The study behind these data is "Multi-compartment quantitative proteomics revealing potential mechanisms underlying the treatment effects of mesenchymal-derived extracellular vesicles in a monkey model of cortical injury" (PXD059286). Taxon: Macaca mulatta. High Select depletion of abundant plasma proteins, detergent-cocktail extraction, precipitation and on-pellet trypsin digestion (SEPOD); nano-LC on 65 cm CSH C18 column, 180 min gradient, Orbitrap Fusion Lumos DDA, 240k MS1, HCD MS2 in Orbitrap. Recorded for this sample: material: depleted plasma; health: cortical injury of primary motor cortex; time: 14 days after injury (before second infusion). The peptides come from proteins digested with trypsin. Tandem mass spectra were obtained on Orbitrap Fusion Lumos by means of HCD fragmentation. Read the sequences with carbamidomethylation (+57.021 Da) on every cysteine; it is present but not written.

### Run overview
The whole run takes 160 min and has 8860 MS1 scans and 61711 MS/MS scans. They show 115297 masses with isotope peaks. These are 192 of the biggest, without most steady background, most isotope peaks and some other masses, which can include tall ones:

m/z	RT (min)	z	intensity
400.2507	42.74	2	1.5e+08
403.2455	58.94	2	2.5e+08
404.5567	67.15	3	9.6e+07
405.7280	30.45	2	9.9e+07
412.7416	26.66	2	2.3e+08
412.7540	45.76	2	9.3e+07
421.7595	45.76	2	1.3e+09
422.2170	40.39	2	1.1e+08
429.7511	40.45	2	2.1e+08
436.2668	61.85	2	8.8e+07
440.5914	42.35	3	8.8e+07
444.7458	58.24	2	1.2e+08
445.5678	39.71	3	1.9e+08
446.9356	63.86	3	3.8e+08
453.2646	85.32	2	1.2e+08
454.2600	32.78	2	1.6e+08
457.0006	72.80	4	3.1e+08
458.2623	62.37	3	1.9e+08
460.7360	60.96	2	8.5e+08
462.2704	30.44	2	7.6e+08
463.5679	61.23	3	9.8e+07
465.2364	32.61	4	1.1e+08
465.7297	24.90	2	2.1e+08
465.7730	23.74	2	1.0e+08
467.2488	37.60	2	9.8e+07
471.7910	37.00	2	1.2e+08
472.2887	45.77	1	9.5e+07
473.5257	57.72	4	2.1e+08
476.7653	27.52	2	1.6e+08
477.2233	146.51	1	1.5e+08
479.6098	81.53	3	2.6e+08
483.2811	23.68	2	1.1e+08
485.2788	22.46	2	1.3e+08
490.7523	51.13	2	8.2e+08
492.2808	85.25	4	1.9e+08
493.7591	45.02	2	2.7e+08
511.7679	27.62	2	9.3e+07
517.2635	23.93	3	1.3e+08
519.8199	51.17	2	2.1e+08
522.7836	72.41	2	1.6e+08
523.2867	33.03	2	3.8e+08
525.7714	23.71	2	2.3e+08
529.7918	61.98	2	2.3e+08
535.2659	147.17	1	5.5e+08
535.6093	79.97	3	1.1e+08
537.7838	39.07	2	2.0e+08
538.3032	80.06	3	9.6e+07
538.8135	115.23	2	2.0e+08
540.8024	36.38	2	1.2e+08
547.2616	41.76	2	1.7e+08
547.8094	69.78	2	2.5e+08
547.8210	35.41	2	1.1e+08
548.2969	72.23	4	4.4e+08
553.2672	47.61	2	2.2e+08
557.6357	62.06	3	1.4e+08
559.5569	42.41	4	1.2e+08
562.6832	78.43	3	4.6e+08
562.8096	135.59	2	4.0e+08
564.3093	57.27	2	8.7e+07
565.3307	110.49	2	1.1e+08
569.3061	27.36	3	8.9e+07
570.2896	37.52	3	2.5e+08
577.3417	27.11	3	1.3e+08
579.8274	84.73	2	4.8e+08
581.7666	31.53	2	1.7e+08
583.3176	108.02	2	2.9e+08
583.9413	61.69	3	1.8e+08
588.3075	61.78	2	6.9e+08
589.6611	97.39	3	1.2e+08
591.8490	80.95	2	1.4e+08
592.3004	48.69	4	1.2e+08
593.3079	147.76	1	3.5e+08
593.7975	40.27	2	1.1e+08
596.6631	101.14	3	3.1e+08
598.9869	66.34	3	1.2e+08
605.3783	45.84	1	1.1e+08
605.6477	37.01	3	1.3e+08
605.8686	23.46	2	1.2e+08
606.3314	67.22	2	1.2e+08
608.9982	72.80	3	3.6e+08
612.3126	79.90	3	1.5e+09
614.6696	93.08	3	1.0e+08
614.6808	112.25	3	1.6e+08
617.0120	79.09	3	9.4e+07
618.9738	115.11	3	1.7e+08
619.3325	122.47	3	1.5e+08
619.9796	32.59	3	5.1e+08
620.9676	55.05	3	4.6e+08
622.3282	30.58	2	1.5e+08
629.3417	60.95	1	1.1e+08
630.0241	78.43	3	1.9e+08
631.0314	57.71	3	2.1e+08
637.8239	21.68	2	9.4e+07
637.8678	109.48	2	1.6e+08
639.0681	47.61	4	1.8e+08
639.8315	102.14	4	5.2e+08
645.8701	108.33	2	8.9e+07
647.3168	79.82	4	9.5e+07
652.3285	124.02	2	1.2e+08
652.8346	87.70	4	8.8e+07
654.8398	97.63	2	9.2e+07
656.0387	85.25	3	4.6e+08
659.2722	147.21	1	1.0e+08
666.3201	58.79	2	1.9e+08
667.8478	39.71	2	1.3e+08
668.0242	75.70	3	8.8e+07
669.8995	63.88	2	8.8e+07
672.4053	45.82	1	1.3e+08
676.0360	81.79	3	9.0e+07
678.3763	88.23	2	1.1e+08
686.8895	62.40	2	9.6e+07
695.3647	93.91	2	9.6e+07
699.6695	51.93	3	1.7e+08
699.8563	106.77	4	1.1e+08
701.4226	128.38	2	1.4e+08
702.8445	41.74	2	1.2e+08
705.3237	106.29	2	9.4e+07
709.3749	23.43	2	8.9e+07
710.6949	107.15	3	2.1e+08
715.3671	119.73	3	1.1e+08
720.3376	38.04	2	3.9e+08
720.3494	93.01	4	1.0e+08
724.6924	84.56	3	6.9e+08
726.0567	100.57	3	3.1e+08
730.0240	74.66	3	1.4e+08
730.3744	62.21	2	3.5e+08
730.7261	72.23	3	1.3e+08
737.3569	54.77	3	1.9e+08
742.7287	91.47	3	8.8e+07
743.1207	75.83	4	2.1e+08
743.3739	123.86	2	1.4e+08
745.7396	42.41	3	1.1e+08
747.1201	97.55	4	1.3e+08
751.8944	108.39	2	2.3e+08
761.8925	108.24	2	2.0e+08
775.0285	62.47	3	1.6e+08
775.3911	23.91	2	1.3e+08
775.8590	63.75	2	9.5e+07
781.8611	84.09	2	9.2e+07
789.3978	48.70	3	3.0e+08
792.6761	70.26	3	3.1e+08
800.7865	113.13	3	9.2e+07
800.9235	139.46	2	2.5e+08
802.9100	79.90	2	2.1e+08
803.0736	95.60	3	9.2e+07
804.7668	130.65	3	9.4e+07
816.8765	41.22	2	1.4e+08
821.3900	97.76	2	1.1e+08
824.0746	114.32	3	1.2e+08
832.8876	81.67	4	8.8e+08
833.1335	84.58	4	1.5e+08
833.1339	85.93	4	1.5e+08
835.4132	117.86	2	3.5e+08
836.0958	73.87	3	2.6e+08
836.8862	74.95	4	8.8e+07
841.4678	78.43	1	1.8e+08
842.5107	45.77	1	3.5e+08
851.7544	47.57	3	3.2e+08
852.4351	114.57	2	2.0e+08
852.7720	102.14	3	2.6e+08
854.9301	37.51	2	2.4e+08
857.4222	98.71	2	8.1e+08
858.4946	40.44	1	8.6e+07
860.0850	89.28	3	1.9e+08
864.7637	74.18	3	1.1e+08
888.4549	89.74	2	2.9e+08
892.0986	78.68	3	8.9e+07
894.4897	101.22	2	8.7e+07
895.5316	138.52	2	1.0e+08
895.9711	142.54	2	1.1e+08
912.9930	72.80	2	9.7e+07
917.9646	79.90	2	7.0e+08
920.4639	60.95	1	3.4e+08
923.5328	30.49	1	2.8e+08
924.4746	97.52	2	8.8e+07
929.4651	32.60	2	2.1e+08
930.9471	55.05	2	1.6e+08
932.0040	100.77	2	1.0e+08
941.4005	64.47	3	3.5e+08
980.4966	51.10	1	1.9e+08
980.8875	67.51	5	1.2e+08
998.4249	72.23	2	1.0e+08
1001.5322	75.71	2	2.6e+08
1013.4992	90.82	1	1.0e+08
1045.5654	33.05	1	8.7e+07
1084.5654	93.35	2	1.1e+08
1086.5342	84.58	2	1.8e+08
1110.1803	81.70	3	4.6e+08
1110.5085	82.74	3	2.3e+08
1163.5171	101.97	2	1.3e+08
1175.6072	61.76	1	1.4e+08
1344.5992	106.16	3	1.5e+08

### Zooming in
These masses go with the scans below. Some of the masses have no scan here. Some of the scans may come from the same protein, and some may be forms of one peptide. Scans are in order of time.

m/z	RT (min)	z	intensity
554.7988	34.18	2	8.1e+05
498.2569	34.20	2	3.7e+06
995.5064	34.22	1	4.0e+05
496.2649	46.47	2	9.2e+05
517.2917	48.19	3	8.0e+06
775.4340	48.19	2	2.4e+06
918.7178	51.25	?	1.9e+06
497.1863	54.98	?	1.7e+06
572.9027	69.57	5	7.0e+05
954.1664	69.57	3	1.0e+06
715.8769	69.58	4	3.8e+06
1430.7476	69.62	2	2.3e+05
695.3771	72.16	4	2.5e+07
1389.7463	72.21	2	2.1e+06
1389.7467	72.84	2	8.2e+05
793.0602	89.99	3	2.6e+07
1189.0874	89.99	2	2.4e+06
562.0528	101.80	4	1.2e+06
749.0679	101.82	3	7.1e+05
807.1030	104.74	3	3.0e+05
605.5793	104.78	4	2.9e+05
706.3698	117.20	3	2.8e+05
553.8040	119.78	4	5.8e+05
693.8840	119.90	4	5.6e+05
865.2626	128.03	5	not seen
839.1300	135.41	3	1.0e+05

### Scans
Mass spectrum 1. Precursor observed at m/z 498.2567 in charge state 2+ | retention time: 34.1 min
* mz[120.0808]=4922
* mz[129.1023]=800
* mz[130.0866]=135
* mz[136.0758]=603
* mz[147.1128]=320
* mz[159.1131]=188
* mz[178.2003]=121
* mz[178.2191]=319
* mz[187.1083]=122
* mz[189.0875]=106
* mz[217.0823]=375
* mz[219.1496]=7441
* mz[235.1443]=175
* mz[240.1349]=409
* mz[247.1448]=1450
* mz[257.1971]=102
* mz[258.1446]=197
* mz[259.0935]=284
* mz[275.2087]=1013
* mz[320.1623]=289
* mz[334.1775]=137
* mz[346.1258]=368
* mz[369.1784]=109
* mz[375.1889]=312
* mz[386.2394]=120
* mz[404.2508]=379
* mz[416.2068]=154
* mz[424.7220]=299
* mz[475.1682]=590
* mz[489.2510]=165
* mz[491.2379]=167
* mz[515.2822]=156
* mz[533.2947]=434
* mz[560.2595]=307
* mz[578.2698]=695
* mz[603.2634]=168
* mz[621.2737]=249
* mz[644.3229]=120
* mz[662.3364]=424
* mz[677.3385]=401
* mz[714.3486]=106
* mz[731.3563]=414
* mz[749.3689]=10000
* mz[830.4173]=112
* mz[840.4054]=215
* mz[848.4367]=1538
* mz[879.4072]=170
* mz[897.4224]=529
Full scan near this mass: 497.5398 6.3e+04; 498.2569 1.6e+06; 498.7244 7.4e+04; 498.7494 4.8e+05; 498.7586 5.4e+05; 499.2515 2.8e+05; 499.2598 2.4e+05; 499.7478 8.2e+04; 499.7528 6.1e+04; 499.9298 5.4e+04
Peak labels:
- immonium F, 120.0808
- y1-18, 129.1023
- y1-17, 130.0866
- y1, 147.1128
- int. VS-28, 159.1131
- int. VS, 187.1083
- int. SE-28, 189.0875
- int. SE, 217.0823
- a2, 219.1496
- b2, 247.1448
- y2-18, 257.1971
- y4-18(2+), 258.1446
- int. EE, 259.0935
- y2, 275.2087
- b3, 334.1775
- int. SEE, 346.1258
- y6(2+), 375.1889
- y3-18, 386.2394
- y3, 404.2508
- y7-17(2+), 416.2068
- y7(2+), 424.7220
- int. SEEE, 475.1682
- p-18(2+), 489.2510
- y4-18, 515.2822
- y4, 533.2947
- y5-18, 644.3229
- y5, 662.3364
- y6-18, 731.3563
- y6, 749.3689
- y7, 848.4367
Call: FVSEEEKK [high, 99%]
Protein: Complement C2 (C2, F6YJW2)

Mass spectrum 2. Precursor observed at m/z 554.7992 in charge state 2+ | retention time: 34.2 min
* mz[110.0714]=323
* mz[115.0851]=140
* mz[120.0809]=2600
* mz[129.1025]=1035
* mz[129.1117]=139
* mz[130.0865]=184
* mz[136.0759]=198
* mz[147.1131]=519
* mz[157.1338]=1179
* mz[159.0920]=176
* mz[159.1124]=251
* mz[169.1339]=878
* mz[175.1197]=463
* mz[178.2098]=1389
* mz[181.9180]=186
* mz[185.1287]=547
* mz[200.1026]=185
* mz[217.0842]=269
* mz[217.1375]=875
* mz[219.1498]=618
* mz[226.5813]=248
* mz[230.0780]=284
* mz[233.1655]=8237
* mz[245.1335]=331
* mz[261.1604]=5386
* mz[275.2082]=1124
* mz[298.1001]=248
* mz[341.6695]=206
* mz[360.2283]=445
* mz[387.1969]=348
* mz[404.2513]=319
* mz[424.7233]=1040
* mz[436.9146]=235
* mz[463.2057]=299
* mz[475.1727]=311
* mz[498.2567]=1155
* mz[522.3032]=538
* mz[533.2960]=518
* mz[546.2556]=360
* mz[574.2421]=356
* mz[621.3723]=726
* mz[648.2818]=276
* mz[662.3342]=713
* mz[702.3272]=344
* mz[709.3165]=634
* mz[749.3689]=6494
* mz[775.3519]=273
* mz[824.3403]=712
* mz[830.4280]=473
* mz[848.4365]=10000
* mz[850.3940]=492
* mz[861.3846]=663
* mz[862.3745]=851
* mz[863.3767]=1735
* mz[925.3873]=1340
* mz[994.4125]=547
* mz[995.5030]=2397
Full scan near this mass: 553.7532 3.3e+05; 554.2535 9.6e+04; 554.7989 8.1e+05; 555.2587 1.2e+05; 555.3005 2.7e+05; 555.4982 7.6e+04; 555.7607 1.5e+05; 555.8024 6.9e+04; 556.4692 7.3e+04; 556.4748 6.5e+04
Against scan 1, the neutral mass is about 113.09 Da heavier. The two peak together, so the shorter may have broken off the longer in the ion source. Recurring here: scan 1's y1, y2, y3, y4, y5, y6, y7 and y7(2+). Moved by the same mass: that scan's b2 to 360.2283 (b3 here).
Peak labels:
- immonium F, 120.0809
- y1-18, 129.1025
- y1-17, 130.0865
- y1, 147.1131
- int. SE, 217.0842
- a2, 233.1655
- b2, 261.1604
- y2, 275.2082
- b3, 360.2283
- y3, 404.2513
- y7(2+), 424.7233
- y8(2+), 498.2567
- y4, 533.2960
- y5, 662.3342
- y6, 749.3689
- y7-18, 830.4280
- y7, 848.4365
- y8, 995.5030
Call: LFVSEEEKK [high, 99%]
Protein: Complement C2 (C2, F6YJW2)

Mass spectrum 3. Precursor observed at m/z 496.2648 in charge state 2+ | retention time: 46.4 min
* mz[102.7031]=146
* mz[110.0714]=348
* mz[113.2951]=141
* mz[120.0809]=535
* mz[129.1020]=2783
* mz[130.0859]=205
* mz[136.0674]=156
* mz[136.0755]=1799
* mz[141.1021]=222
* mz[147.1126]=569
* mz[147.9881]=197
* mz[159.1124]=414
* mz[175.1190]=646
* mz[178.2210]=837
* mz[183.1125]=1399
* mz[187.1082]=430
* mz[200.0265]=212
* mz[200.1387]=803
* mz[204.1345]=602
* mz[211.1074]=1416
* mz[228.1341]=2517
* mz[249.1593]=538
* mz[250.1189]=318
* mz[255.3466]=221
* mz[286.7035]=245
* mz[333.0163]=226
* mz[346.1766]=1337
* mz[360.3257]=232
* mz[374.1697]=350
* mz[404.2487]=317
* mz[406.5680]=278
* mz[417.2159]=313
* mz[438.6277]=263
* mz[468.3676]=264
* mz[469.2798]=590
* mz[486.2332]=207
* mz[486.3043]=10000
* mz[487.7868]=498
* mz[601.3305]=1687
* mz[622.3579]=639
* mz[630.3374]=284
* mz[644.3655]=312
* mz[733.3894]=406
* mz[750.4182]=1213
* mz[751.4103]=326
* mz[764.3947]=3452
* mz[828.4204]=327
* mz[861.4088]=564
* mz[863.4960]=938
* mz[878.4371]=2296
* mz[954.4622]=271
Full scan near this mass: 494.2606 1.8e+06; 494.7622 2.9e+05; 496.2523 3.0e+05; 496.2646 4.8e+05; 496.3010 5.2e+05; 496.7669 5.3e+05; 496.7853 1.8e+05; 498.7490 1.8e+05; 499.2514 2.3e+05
Peak labels:
- immonium Y, 136.0755
- y1, 175.1190
- a2, 200.1387
- b2-17, 211.1074
- b2, 228.1341
- b3-17, 374.1697
- y4-17, 469.2798
- y4, 486.3043
- y5, 601.3305
- y6, 764.3947
- y7-17, 861.4088
- y7, 878.4371
Call: LNYDPTIR [high, 99%]
Protein: Complement C2 (C2, F6YJW2)

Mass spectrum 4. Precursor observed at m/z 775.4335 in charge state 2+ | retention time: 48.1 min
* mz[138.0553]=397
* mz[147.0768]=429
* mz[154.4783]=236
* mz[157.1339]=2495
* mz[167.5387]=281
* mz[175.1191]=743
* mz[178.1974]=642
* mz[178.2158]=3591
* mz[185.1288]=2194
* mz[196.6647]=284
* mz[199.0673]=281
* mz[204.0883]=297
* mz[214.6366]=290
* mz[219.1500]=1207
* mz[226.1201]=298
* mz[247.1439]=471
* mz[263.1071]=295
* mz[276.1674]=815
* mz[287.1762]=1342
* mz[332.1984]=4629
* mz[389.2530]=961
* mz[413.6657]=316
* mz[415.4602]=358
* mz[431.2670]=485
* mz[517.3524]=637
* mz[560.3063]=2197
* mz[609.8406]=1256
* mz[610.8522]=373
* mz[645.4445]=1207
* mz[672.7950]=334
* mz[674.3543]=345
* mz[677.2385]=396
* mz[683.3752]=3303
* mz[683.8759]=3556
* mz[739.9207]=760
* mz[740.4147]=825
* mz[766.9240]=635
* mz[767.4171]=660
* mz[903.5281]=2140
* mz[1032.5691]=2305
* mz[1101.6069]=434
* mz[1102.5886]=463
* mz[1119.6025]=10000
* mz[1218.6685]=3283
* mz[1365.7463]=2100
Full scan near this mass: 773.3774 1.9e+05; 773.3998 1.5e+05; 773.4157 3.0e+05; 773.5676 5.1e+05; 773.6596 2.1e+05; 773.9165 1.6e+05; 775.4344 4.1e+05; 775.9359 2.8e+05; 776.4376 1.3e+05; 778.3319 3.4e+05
Peak labels:
- a2, 157.1339
- y1, 175.1191
- b2, 185.1288
- int. FV-28, 219.1500
- int. FV, 247.1439
- y2, 276.1674
- b3, 332.1984
- y3, 389.2530
- b4, 431.2670
- y4, 517.3524
- y9(2+), 560.3063
- y10(2+), 609.8406
- y5, 645.4445
- y11(2+), 683.3752
- y11(2+) 13C, 683.8759
- y12(2+), 739.9207
- p-17(2+), 766.9240
- y7, 903.5281
- y8, 1032.5691
- y9-18, 1101.6069
- y9-17, 1102.5886
- y9, 1119.6025
- y10, 1218.6685
- y11, 1365.7463
Call: ALFVSEEEKKLTR [high, 99%]
Protein: Complement C2 (C2, F6YJW2)

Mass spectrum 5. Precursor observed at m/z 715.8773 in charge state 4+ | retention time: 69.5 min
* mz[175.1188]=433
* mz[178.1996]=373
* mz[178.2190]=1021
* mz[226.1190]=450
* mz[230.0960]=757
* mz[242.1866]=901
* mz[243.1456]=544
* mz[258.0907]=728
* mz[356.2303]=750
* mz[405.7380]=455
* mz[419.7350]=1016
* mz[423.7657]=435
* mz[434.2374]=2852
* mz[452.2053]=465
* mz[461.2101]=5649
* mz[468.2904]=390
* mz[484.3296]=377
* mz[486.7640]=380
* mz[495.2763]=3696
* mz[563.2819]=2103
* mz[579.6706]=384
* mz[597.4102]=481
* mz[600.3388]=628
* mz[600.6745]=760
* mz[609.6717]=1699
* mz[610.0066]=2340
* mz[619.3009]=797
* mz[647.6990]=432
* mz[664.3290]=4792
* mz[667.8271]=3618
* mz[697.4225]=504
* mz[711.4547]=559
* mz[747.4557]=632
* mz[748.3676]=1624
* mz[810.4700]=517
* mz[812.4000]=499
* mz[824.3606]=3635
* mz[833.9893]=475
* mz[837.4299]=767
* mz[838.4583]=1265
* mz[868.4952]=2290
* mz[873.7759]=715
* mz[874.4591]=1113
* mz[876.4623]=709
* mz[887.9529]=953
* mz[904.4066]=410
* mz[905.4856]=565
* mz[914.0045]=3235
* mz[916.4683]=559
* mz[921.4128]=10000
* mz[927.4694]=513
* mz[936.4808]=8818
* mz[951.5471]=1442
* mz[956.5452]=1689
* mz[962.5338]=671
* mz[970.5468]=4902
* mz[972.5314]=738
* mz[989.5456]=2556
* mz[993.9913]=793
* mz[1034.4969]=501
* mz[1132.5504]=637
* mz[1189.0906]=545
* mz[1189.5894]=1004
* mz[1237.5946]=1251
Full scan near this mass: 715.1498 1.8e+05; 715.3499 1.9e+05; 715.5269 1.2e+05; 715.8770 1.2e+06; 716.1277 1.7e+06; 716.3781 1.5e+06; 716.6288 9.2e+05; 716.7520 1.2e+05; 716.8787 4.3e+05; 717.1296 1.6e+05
Peak labels:
- y1, 175.1188
- int. PC-28, 230.0960
- b2, 242.1866
- int. KN, 243.1456
- int. PC, 258.0907
- b3, 356.2303
- y4, 434.2374
- y8-18(2+), 452.2053
- y8(2+), 461.2101
- b4, 484.3296
- b8-17(2+), 486.7640
- b8(2+), 495.2763
- y5, 563.2819
- b5, 597.4102
- b15(3+), 609.6717
- b15(3+) 13C, 610.0066
- y6, 664.3290
- b6, 711.4547
- y7, 824.3606
- b14(2+), 833.9893
- y14(2+), 837.4299
- y22(3+), 873.7759
- y15(2+), 887.9529
- b15-17(2+), 905.4856
- b15(2+), 914.0045
- y23(3+), 916.4683
- y8, 921.4128
- y16-18(2+), 927.4694
- y16(2+), 936.4808
- b16(2+), 970.5468
- b8, 989.5456
- y17(2+), 993.9913
- y9, 1034.4969
- y19(2+), 1132.5504
- y20(2+), 1189.0906
- y20(2+) 13C, 1189.5894
Call: LKNKLNYDPTIRPICLPCTEGTTR [high, 99%]
Protein: Complement C2 (C2, F6YJW2)

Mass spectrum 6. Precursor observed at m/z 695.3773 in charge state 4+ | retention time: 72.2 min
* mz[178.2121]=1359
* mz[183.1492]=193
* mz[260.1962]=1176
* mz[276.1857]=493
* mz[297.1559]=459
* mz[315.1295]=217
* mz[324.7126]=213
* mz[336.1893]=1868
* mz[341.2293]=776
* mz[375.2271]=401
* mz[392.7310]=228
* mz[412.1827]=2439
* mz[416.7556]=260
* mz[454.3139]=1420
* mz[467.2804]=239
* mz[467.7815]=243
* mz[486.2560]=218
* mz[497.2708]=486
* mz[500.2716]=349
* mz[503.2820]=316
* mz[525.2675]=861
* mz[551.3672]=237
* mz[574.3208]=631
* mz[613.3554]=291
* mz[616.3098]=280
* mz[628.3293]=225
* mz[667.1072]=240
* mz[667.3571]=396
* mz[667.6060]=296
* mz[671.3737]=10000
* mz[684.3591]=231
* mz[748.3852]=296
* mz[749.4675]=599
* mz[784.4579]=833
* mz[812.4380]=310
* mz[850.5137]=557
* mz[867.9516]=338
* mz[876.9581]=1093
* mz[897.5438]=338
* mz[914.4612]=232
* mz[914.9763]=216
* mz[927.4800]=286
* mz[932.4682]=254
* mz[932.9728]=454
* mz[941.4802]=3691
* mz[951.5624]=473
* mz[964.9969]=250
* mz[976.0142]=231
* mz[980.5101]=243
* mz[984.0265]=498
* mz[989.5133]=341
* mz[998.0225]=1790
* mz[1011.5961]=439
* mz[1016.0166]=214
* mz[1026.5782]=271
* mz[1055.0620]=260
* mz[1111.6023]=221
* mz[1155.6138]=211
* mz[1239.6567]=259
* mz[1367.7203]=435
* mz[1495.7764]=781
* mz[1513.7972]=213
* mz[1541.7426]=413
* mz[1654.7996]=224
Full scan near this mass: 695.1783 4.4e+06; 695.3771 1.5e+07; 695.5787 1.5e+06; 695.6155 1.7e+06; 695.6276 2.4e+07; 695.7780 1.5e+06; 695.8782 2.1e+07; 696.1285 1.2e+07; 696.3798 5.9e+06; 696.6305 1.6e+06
Peak labels:
- y2, 260.1962
- b5(2+), 276.1857
- int. PAQ, 297.1559
- int. AQD, 315.1295
- b6(2+), 324.7126
- y6(2+), 336.1893
- b3, 341.2293
- y3, 375.2271
- y7(2+), 392.7310
- int. PAQD, 412.1827
- b8-18(2+), 416.7556
- b4, 454.3139
- b9-18(2+), 467.2804
- b9-18(2+) 13C, 467.7815
- y4-17, 486.2560
- int. KEEL, 500.2716
- y4, 503.2820
- int. PAQDI, 525.2675
- b5, 551.3672
- y5, 574.3208
- y6, 671.3737
- b12(2+), 684.3591
- b13(2+), 748.3852
- b7, 749.4675
- y7, 784.4579
- b14(2+), 812.4380
- b8, 850.5137
- b15-18(2+), 867.9516
- b15(2+), 876.9581
- y8, 897.5438
- y15(2+), 914.4612
- b16-18(2+), 932.4682
- b16-17(2+), 932.9728
- b16(2+), 941.4802
- b9, 951.5624
- y16(2+), 964.9969
- b17-17(2+), 989.5133
- b17(2+), 998.0225
- y9, 1026.5782
- b10, 1111.6023
- y10, 1155.6138
- b11, 1239.6567
- b12, 1367.7203
- b13, 1495.7764
Call: ALRLPPTTTCQQQKEELLPAQDIK [high, 99%]
Protein: Complement C2 (C2, F6YJW2)

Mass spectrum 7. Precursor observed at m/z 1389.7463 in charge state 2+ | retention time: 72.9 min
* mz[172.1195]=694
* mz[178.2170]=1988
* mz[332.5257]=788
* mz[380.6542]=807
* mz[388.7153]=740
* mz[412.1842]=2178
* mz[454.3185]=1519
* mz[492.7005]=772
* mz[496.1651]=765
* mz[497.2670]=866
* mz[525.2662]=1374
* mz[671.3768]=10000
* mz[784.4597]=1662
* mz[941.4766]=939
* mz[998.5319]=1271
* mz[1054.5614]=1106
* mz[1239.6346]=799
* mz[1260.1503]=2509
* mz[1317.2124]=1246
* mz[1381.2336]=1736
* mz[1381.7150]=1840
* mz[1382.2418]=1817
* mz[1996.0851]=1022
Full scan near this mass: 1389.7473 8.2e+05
The same neutral mass as scan 6, in a different charge state. Shared peaks include scan 6's b4, b11, b16(2+), y6 and y7.
Peak labels:
- int. PAQD, 412.1842
- b4, 454.3185
- int. PAQDI, 525.2662
- y6, 671.3768
- y7, 784.4597
- b16(2+), 941.4766
- b18(2+), 1054.5614
- b11, 1239.6346
- b22(2+), 1260.1503
- p-17(2+), 1381.2336
Call: ALRLPPTTTCQQQKEELLPAQDIK [fairly high, 90%]
Protein: Complement C2 (C2, F6YJW2)

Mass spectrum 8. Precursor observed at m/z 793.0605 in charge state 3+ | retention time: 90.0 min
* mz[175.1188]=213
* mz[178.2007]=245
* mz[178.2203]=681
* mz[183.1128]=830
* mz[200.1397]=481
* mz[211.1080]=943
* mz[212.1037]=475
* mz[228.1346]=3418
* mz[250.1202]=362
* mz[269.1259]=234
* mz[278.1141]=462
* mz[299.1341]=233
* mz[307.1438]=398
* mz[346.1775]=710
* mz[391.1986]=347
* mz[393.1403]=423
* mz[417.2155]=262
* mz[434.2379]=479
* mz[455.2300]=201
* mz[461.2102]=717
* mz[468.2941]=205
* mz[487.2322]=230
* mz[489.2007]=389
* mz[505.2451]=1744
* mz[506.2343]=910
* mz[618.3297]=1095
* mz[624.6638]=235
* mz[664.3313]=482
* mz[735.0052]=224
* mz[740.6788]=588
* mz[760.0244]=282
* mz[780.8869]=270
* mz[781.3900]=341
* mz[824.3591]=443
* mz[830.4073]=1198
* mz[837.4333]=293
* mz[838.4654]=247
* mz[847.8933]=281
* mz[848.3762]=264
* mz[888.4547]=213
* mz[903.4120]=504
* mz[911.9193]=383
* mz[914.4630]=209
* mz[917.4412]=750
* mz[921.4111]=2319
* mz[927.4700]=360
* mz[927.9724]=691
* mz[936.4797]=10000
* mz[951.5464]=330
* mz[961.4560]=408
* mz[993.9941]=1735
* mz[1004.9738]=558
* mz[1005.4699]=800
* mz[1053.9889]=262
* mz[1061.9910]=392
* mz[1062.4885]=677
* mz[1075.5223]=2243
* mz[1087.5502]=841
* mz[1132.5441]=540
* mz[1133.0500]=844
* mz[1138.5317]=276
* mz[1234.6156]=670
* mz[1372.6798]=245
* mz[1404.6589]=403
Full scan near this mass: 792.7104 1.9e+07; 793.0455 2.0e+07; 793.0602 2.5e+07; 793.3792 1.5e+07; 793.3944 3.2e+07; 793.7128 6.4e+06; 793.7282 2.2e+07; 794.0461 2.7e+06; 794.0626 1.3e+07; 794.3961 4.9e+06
Relative to scan 5, the neutral mass is about 483.32 Da lighter. Recurring here: scan 5's y6, y7, y8, y8(2+), y14(2+), y16(2+), y17(2+) and y19(2+). Shifted by that mass: that scan's b6 to 228.1346 (b2 here).
Peak labels:
- y1, 175.1188
- a2, 200.1397
- b2-17, 211.1080
- b2, 228.1346
- int. NY-28, 250.1202
- int. NY, 278.1141
- b3, 391.1986
- int. NYD, 393.1403
- y4-17, 417.2155
- y4, 434.2379
- y8(2+), 461.2102
- int. PTIR, 468.2941
- b4-17, 489.2007
- y6, 664.3313
- y13(2+), 780.8869
- y13(2+) 13C, 781.3900
- y7, 824.3591
- y14(2+), 837.4333
- y8-18, 903.4120
- y8, 921.4111
- y16-18(2+), 927.4700
- y16-17(2+), 927.9724
- y16(2+), 936.4797
- y17(2+), 993.9941
- y18(2+), 1075.5223
- y19(2+), 1132.5441
- y19(2+) 13C, 1133.0500
- y12, 1404.6589
Call: LNYDPTIRPICLPCTEGTTR [high, 99%]
Protein: Complement C2 (C2, F6YJW2)
Further peaks fit a co-eluting peptide: VGPNSVQCYHFGLSPDLPTCK (3+), giving y2 307.1438, y4 505.2451, y5 618.3297, y7 830.4073, y8 917.4412, y10 1087.5502, y11 1234.6156

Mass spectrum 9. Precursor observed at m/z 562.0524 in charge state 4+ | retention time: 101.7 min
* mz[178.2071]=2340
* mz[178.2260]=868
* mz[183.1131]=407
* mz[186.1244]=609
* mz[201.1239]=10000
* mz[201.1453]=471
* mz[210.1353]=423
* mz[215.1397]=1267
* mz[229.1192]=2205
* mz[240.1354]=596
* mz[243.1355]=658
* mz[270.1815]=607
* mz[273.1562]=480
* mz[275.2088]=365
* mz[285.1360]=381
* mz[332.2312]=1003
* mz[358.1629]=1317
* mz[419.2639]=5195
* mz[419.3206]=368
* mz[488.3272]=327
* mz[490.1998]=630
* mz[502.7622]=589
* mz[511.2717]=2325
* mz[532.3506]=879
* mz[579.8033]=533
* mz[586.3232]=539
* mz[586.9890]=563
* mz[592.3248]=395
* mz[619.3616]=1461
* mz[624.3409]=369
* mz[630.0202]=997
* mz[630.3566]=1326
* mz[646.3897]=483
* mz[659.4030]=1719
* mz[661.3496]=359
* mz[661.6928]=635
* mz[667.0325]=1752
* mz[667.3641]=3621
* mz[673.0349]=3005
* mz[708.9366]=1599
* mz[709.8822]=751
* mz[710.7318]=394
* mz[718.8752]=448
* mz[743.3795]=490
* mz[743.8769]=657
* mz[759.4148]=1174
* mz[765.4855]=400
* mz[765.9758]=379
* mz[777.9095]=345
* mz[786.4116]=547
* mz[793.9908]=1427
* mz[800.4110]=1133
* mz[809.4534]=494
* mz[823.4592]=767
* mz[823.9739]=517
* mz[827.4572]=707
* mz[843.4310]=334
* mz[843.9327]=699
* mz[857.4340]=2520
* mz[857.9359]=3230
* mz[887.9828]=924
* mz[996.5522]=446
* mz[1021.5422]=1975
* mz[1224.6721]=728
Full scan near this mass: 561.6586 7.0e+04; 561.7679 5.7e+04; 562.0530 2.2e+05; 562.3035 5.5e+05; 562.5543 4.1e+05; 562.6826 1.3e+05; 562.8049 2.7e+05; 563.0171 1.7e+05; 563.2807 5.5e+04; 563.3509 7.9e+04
Peak labels:
- int. GK, 186.1244
- a2, 201.1239
- y4(2+), 210.1353
- int. LE-28, 215.1397
- b2, 229.1192
- int. LE, 243.1355
- int. SGK, 273.1562
- y2, 275.2088
- int. FH, 285.1360
- y3, 332.2312
- b3, 358.1629
- y4, 419.2639
- int. KVLF, 488.3272
- int. PDYN, 490.1998
- y9-17(2+), 502.7622
- y9(2+), 511.2717
- y5, 532.3506
- y10(2+), 579.8033
- y15(3+), 592.3248
- y16(3+), 630.0202
- y16(3+) 13C, 630.3566
- y6, 646.3897
- y17(3+), 673.0349
- y12(2+), 709.8822
- y18(3+), 710.7318
- b12(2+), 718.8752
- y13(2+), 759.4148
- b13(2+), 800.4110
- y7, 809.4534
- y14(2+), 823.4592
- b7, 827.4572
- b14(2+), 857.4340
- b14(2+) 13C, 857.9359
- y15(2+), 887.9828
- y9, 1021.5422
- b10, 1224.6721
Call: DLEIEKVLFHPDYNISGKK [high, 99%]
Protein: Complement C2 (C2, F6YJW2)

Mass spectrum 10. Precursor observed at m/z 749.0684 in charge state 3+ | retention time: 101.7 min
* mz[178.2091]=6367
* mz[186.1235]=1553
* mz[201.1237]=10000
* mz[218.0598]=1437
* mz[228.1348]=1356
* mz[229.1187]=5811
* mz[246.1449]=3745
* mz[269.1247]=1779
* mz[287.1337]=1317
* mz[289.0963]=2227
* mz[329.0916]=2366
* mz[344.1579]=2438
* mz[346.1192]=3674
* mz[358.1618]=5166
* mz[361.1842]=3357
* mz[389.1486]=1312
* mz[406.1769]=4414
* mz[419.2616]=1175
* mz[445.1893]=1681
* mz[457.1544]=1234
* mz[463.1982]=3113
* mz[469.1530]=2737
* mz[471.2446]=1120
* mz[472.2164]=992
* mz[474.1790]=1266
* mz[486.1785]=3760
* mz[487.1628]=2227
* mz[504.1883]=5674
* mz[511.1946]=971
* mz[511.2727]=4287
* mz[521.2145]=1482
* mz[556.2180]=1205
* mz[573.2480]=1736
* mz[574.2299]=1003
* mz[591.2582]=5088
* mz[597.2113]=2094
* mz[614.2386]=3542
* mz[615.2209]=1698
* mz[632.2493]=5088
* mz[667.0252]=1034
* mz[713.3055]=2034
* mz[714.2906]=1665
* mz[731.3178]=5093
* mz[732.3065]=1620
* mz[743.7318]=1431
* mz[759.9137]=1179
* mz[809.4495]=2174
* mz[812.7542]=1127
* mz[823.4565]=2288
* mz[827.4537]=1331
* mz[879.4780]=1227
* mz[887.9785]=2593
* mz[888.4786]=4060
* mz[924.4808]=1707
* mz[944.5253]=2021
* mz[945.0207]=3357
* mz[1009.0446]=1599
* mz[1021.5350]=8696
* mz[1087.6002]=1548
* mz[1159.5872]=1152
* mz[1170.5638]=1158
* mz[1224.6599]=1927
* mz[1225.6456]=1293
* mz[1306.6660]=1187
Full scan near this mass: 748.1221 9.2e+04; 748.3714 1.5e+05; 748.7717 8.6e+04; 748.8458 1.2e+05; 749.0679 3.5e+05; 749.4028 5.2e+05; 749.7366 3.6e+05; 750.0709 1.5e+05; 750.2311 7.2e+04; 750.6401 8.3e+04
The same neutral mass as scan 9, at another charge and at about the same time. The peaks in common include that scan's b7, b10, y4, y7, y9, y9(2+), y14(2+) and y15(2+).
Peak labels:
- a2, 201.1237
- b2, 229.1187
- b3, 358.1618
- y4, 419.2616
- b4, 471.2446
- y9(2+), 511.2727
- y7, 809.4495
- y14(2+), 823.4565
- b7, 827.4537
- y15(2+), 887.9785
- y15(2+) 13C, 888.4786
- y8, 924.4808
- y16(2+), 944.5253
- y16(2+) 13C, 945.0207
- y17(2+), 1009.0446
- y9, 1021.5350
- b9, 1087.6002
- b10, 1224.6599
Call: DLEIEKVLFHPDYNISGKK [high, 99%]
Protein: Complement C2 (C2, F6YJW2)

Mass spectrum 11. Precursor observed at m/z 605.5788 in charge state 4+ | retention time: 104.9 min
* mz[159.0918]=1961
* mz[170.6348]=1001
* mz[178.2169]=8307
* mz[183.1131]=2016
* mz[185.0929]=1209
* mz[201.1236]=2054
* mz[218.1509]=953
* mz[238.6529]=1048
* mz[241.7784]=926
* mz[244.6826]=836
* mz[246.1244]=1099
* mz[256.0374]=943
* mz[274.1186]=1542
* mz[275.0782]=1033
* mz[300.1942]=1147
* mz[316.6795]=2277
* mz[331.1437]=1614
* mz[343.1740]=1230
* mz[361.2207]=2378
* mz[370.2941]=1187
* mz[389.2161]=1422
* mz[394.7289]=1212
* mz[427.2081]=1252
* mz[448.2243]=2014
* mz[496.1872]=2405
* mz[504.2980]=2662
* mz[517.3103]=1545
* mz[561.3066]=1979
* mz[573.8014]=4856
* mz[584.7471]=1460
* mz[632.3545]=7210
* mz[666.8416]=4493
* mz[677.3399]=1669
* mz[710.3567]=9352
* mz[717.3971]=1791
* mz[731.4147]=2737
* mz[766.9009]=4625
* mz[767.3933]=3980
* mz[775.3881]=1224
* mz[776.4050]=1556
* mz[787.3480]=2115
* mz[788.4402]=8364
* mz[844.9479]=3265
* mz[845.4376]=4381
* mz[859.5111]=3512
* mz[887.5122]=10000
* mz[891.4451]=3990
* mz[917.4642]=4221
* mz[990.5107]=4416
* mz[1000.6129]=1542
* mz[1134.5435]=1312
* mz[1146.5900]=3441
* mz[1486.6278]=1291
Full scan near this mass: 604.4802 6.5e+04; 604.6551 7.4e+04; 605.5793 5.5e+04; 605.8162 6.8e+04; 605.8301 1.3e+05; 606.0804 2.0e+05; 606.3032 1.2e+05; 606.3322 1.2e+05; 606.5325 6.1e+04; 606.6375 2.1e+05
Peak labels:
- immonium W, 159.0918
- int. IS-18, 183.1131
- int. IS, 201.1236
- int. SW-28, 246.1244
- int. SW, 274.1186
- int. VIS, 300.1942
- b5(2+), 316.6795
- int. SWG, 331.1437
- y3, 389.2161
- b7(2+), 394.7289
- b4, 504.2980
- y4, 517.3103
- y10(2+), 573.8014
- b5, 632.3545
- y11(2+), 666.8416
- y5, 677.3399
- y12(2+), 710.3567
- b6, 731.4147
- y13(2+), 766.9009
- y6, 776.4050
- b7, 788.4402
- y15(2+), 844.9479
- a8, 859.5111
- b8, 887.5122
- y7, 891.4451
- y8, 990.5107
- b9, 1000.6129
- y10, 1146.5900
Call: SRFIQVGVISWGVVDVCKNQK [high, 99%]
Protein: Complement C2 (C2, F6YJW2)

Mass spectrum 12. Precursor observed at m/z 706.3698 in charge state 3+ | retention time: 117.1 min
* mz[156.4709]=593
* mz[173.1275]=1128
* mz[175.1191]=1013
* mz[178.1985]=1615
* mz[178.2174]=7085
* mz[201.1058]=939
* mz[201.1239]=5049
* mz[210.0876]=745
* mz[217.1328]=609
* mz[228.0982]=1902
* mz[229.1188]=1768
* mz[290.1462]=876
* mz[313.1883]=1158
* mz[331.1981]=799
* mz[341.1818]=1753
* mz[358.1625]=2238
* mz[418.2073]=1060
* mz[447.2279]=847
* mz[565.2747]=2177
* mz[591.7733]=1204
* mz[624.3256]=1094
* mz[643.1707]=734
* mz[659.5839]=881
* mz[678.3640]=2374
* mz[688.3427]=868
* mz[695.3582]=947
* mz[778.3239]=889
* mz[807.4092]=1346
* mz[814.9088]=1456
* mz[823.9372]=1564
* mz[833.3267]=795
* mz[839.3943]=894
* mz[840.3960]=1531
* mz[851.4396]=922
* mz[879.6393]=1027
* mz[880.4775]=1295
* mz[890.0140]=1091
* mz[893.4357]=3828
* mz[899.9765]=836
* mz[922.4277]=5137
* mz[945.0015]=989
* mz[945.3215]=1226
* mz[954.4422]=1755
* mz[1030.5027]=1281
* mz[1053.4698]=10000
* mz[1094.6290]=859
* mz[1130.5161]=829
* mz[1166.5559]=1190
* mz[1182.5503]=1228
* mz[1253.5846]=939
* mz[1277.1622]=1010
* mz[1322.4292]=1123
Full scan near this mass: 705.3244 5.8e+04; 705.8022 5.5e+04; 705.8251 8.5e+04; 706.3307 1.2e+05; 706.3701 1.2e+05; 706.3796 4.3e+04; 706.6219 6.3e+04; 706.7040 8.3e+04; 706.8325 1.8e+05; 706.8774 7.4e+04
Relative to scan 9, the neutral mass is about 128.09 Da lighter. The peaks in common include that scan's b2 and b3. Moved by the same mass, divided by the ion's charge: that scan's y9 to 893.4357 (y8 here), y9(2+) to 447.2279 (y8(2+) here), y13(2+) to 695.3582 (y12(2+) here), y15(2+) to 823.9372 (y14(2+) here).
Peak labels:
- a2, 201.1239
- b2, 229.1188
- y6(2+), 341.1818
- b3, 358.1625
- y8(2+), 447.2279
- y12(2+), 695.3582
- y14(2+), 823.9372
- y15(2+), 880.4775
- y8, 893.4357
- y16(2+), 945.0015
- y9, 1030.5027
Call: DLEIEKVLFHPDYNISGK [fairly high, 90%]
Protein: Complement C2 (C2, F6YJW2)
Further peaks fit a co-eluting peptide: ASSIMDELFQDR (2+), giving y1 175.1191, y2 290.1462, y3 418.2073, y4 565.2747, y5 678.3640, y6 807.4092, y7 922.4277, y8 1053.4698, y9 1166.5559, y10 1253.5846

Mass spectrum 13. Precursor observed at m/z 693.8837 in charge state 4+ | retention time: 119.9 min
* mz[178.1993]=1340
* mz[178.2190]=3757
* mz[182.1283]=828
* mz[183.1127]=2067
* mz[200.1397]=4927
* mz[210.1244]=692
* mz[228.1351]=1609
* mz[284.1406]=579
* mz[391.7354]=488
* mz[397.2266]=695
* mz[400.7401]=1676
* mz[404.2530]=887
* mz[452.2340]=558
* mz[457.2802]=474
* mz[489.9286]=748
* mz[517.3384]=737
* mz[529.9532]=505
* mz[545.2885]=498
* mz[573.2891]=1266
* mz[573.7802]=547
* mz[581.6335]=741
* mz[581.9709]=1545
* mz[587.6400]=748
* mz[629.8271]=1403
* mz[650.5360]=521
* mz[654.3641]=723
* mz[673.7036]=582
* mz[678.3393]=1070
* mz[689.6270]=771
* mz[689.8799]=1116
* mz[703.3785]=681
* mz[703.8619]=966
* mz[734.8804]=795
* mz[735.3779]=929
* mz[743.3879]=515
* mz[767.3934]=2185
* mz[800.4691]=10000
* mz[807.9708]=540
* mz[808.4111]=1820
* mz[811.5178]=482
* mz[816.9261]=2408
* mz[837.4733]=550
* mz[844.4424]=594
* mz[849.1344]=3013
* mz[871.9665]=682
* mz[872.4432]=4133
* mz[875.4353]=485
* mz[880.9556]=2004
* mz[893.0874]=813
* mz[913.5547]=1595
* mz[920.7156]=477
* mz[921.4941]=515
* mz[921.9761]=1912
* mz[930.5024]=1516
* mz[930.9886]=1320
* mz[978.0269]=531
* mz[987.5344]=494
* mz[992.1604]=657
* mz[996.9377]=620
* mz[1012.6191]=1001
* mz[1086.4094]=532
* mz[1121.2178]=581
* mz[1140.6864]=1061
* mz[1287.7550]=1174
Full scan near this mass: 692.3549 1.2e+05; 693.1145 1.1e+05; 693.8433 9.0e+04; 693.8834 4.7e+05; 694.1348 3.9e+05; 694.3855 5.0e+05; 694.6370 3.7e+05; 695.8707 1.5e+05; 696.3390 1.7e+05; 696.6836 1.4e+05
Peak labels:
- a2, 200.1397
- b2-18, 210.1244
- b2, 228.1351
- int. PW, 284.1406
- y6-18(2+), 391.7354
- int. LPW, 397.2266
- y6(2+), 400.7401
- y3, 404.2530
- y7(2+), 457.2802
- y4, 517.3384
- b15(3+), 587.6400
- b11(2+), 629.8271
- int. PWLKE, 654.3641
- b12-17(2+), 678.3393
- p-17(4+), 689.6270
- p-17(4+) 13C, 689.8799
- b13-17(2+), 734.8804
- b13-17(2+) 13C, 735.3779
- b13(2+), 743.3879
- y6, 800.4691
- b14-17(2+), 808.4111
- b14(2+), 816.9261
- y21(3+), 849.1344
- b15-17(2+), 872.4432
- b15(2+), 880.9556
- y7, 913.5547
- b16-18(2+), 921.4941
- b16-17(2+), 921.9761
- b16(2+), 930.5024
- b17-18(2+), 978.0269
- y8, 1012.6191
- y9, 1140.6864
- y10, 1287.7550
Call: QVPAHARDFHVNLFQVLPWLKEK [fairly high, 90%]
Protein: Complement C2 (C2, F6YJW2)

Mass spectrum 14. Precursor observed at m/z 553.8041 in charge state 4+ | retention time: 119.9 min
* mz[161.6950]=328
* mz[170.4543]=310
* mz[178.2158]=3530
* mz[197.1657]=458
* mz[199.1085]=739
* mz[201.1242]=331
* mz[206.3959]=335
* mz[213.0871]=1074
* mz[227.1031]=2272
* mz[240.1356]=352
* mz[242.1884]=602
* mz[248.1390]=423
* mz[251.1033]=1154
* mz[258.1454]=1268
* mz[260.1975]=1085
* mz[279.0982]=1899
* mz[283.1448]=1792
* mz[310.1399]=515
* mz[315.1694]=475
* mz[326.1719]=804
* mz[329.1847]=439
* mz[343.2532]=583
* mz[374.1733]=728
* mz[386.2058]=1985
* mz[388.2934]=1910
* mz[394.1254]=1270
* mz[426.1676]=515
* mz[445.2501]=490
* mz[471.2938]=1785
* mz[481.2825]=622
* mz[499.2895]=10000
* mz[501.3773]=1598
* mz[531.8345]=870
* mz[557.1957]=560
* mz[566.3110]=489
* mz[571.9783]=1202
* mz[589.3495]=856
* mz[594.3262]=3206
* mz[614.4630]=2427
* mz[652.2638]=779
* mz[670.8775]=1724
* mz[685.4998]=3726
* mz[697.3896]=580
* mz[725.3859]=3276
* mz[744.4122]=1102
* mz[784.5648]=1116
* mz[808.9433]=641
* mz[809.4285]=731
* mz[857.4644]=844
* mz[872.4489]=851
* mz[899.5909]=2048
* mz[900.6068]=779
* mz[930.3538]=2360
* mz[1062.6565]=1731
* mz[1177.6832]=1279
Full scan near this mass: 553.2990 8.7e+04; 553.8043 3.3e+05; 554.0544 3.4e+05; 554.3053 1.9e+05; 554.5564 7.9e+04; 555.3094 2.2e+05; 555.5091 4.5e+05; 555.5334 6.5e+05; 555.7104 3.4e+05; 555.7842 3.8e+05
Peak labels:
- int. PE-28, 199.1085
- int. PE, 227.1031
- b2-18, 240.1356
- y2-18, 242.1884
- int. YD-28, 251.1033
- b2, 258.1454
- y2, 260.1975
- int. YD, 279.0982
- b3, 329.1847
- y6(2+), 343.2532
- int. PEF, 374.1733
- b4, 386.2058
- y3, 388.2934
- int. DYD, 394.1254
- int. FYD, 426.1676
- a5, 471.2938
- b5-18, 481.2825
- b5, 499.2895
- y4, 501.3773
- y9(2+), 531.8345
- y14(3+), 571.9783
- y10(2+), 589.3495
- y5, 614.4630
- int. PEFYD, 652.2638
- y11(2+), 670.8775
- y6, 685.4998
- a7, 697.3896
- b7, 725.3859
- y12(2+), 744.4122
- y7, 784.5648
- y13(2+), 808.9433
- y14(2+), 857.4644
- b8, 872.4489
- y8, 899.5909
- y9, 1062.6565
- y10, 1177.6832
Call: KEAGIPEFYDYDVALIKLK [high, 99%]
Protein: Complement C2 (C2, F6YJW2)

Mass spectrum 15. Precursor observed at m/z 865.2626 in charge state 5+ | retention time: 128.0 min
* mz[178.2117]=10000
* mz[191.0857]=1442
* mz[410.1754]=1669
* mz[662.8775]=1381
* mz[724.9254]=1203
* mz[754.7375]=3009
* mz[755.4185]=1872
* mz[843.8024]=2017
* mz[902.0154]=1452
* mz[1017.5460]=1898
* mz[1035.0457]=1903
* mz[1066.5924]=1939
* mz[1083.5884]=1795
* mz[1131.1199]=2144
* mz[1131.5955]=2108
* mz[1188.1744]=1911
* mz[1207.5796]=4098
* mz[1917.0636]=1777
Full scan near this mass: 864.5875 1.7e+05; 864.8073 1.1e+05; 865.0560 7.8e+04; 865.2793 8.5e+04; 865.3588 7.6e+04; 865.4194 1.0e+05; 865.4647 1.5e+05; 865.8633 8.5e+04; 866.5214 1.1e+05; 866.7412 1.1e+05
Peak labels: no ion series assigned
Call: unknown

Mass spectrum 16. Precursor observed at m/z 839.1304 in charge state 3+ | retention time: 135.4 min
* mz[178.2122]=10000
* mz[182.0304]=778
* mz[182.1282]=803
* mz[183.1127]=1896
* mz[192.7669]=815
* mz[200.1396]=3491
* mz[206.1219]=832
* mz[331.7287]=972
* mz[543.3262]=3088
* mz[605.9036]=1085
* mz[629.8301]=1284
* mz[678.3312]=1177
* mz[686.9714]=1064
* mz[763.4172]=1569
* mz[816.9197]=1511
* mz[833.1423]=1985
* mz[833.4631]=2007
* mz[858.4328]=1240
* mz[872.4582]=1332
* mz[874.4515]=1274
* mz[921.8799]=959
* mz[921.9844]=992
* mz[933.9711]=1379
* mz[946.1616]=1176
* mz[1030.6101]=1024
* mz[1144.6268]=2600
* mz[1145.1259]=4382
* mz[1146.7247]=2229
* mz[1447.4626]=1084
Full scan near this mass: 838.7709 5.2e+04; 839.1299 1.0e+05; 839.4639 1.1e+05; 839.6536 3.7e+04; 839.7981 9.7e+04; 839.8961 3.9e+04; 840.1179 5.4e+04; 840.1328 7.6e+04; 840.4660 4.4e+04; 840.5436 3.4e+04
Relative to scan 13, the neutral mass is about 257.14 Da lighter. Recurring here: that scan's b11(2+) and b14(2+). Shifted by that mass, divided by the ion's charge: that scan's y6 to 543.3262 (y4 here), y10 to 1030.6101 (y8 here), y21(3+) to 763.4172 (y19(3+) here).
Peak labels:
- a2, 200.1396
- y4, 543.3262
- b11(2+), 629.8301
- b12-17(2+), 678.3312
- y19(3+), 763.4172
- b14(2+), 816.9197
- p-17(3+), 833.4631
- b8-17, 858.4328
- b16-17(2+), 921.9844
- y8, 1030.6101
- y19(2+), 1144.6268
- y19(2+) 13C, 1145.1259
Call: QVPAHARDFHVNLFQVLPWLK [fairly high, 90%]
Protein: Complement C2 (C2, F6YJW2)

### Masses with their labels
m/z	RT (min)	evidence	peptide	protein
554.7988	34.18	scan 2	LFVSEEEKK	Complement C2 (F6YJW2)
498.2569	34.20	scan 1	FVSEEEKK	Complement C2 (F6YJW2)
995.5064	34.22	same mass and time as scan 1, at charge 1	FVSEEEKK	Complement C2 (F6YJW2)
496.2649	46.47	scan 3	LNYDPTIR	Complement C2 (F6YJW2)
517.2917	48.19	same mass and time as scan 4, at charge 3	ALFVSEEEKKLTR	Complement C2 (F6YJW2)
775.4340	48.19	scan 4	ALFVSEEEKKLTR	Complement C2 (F6YJW2)
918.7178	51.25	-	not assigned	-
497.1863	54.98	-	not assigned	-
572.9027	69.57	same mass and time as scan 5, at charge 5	LKNKLNYDPTIRPICLPCTEGTTR	Complement C2 (F6YJW2)
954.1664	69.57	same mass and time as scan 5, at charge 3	LKNKLNYDPTIRPICLPCTEGTTR	Complement C2 (F6YJW2)
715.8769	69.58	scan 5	LKNKLNYDPTIRPICLPCTEGTTR	Complement C2 (F6YJW2)
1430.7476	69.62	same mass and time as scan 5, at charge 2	LKNKLNYDPTIRPICLPCTEGTTR	Complement C2 (F6YJW2)
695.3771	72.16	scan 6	ALRLPPTTTCQQQKEELLPAQDIK	Complement C2 (F6YJW2)
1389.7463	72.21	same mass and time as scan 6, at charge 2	ALRLPPTTTCQQQKEELLPAQDIK	Complement C2 (F6YJW2)
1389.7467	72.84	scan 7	ALRLPPTTTCQQQKEELLPAQDIK	Complement C2 (F6YJW2)
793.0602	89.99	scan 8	LNYDPTIRPICLPCTEGTTR	Complement C2 (F6YJW2)
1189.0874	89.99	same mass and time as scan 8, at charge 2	LNYDPTIRPICLPCTEGTTR	Complement C2 (F6YJW2)
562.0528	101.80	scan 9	DLEIEKVLFHPDYNISGKK	Complement C2 (F6YJW2)
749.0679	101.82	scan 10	DLEIEKVLFHPDYNISGKK	Complement C2 (F6YJW2)
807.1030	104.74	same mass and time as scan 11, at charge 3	SRFIQVGVISWGVVDVCKNQK	Complement C2 (F6YJW2)
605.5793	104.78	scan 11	SRFIQVGVISWGVVDVCKNQK	Complement C2 (F6YJW2)
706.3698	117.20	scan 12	DLEIEKVLFHPDYNISGK	Complement C2 (F6YJW2)
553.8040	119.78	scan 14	KEAGIPEFYDYDVALIKLK	Complement C2 (F6YJW2)
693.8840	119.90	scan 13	QVPAHARDFHVNLFQVLPWLKEK	Complement C2 (F6YJW2)
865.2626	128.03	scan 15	not assigned	-
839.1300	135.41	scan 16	QVPAHARDFHVNLFQVLPWLK	Complement C2 (F6YJW2)

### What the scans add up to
- Scans 1, 2, 3, 4, 5, 6, 7, 8, 9, 10, 11, 12, 13, 14 and 16: 13 peptides of Complement C2 (C2, F6YJW2). These scans cover residues 1048-1143, 1210-1230 and 1234-1256 of its 1265 residues.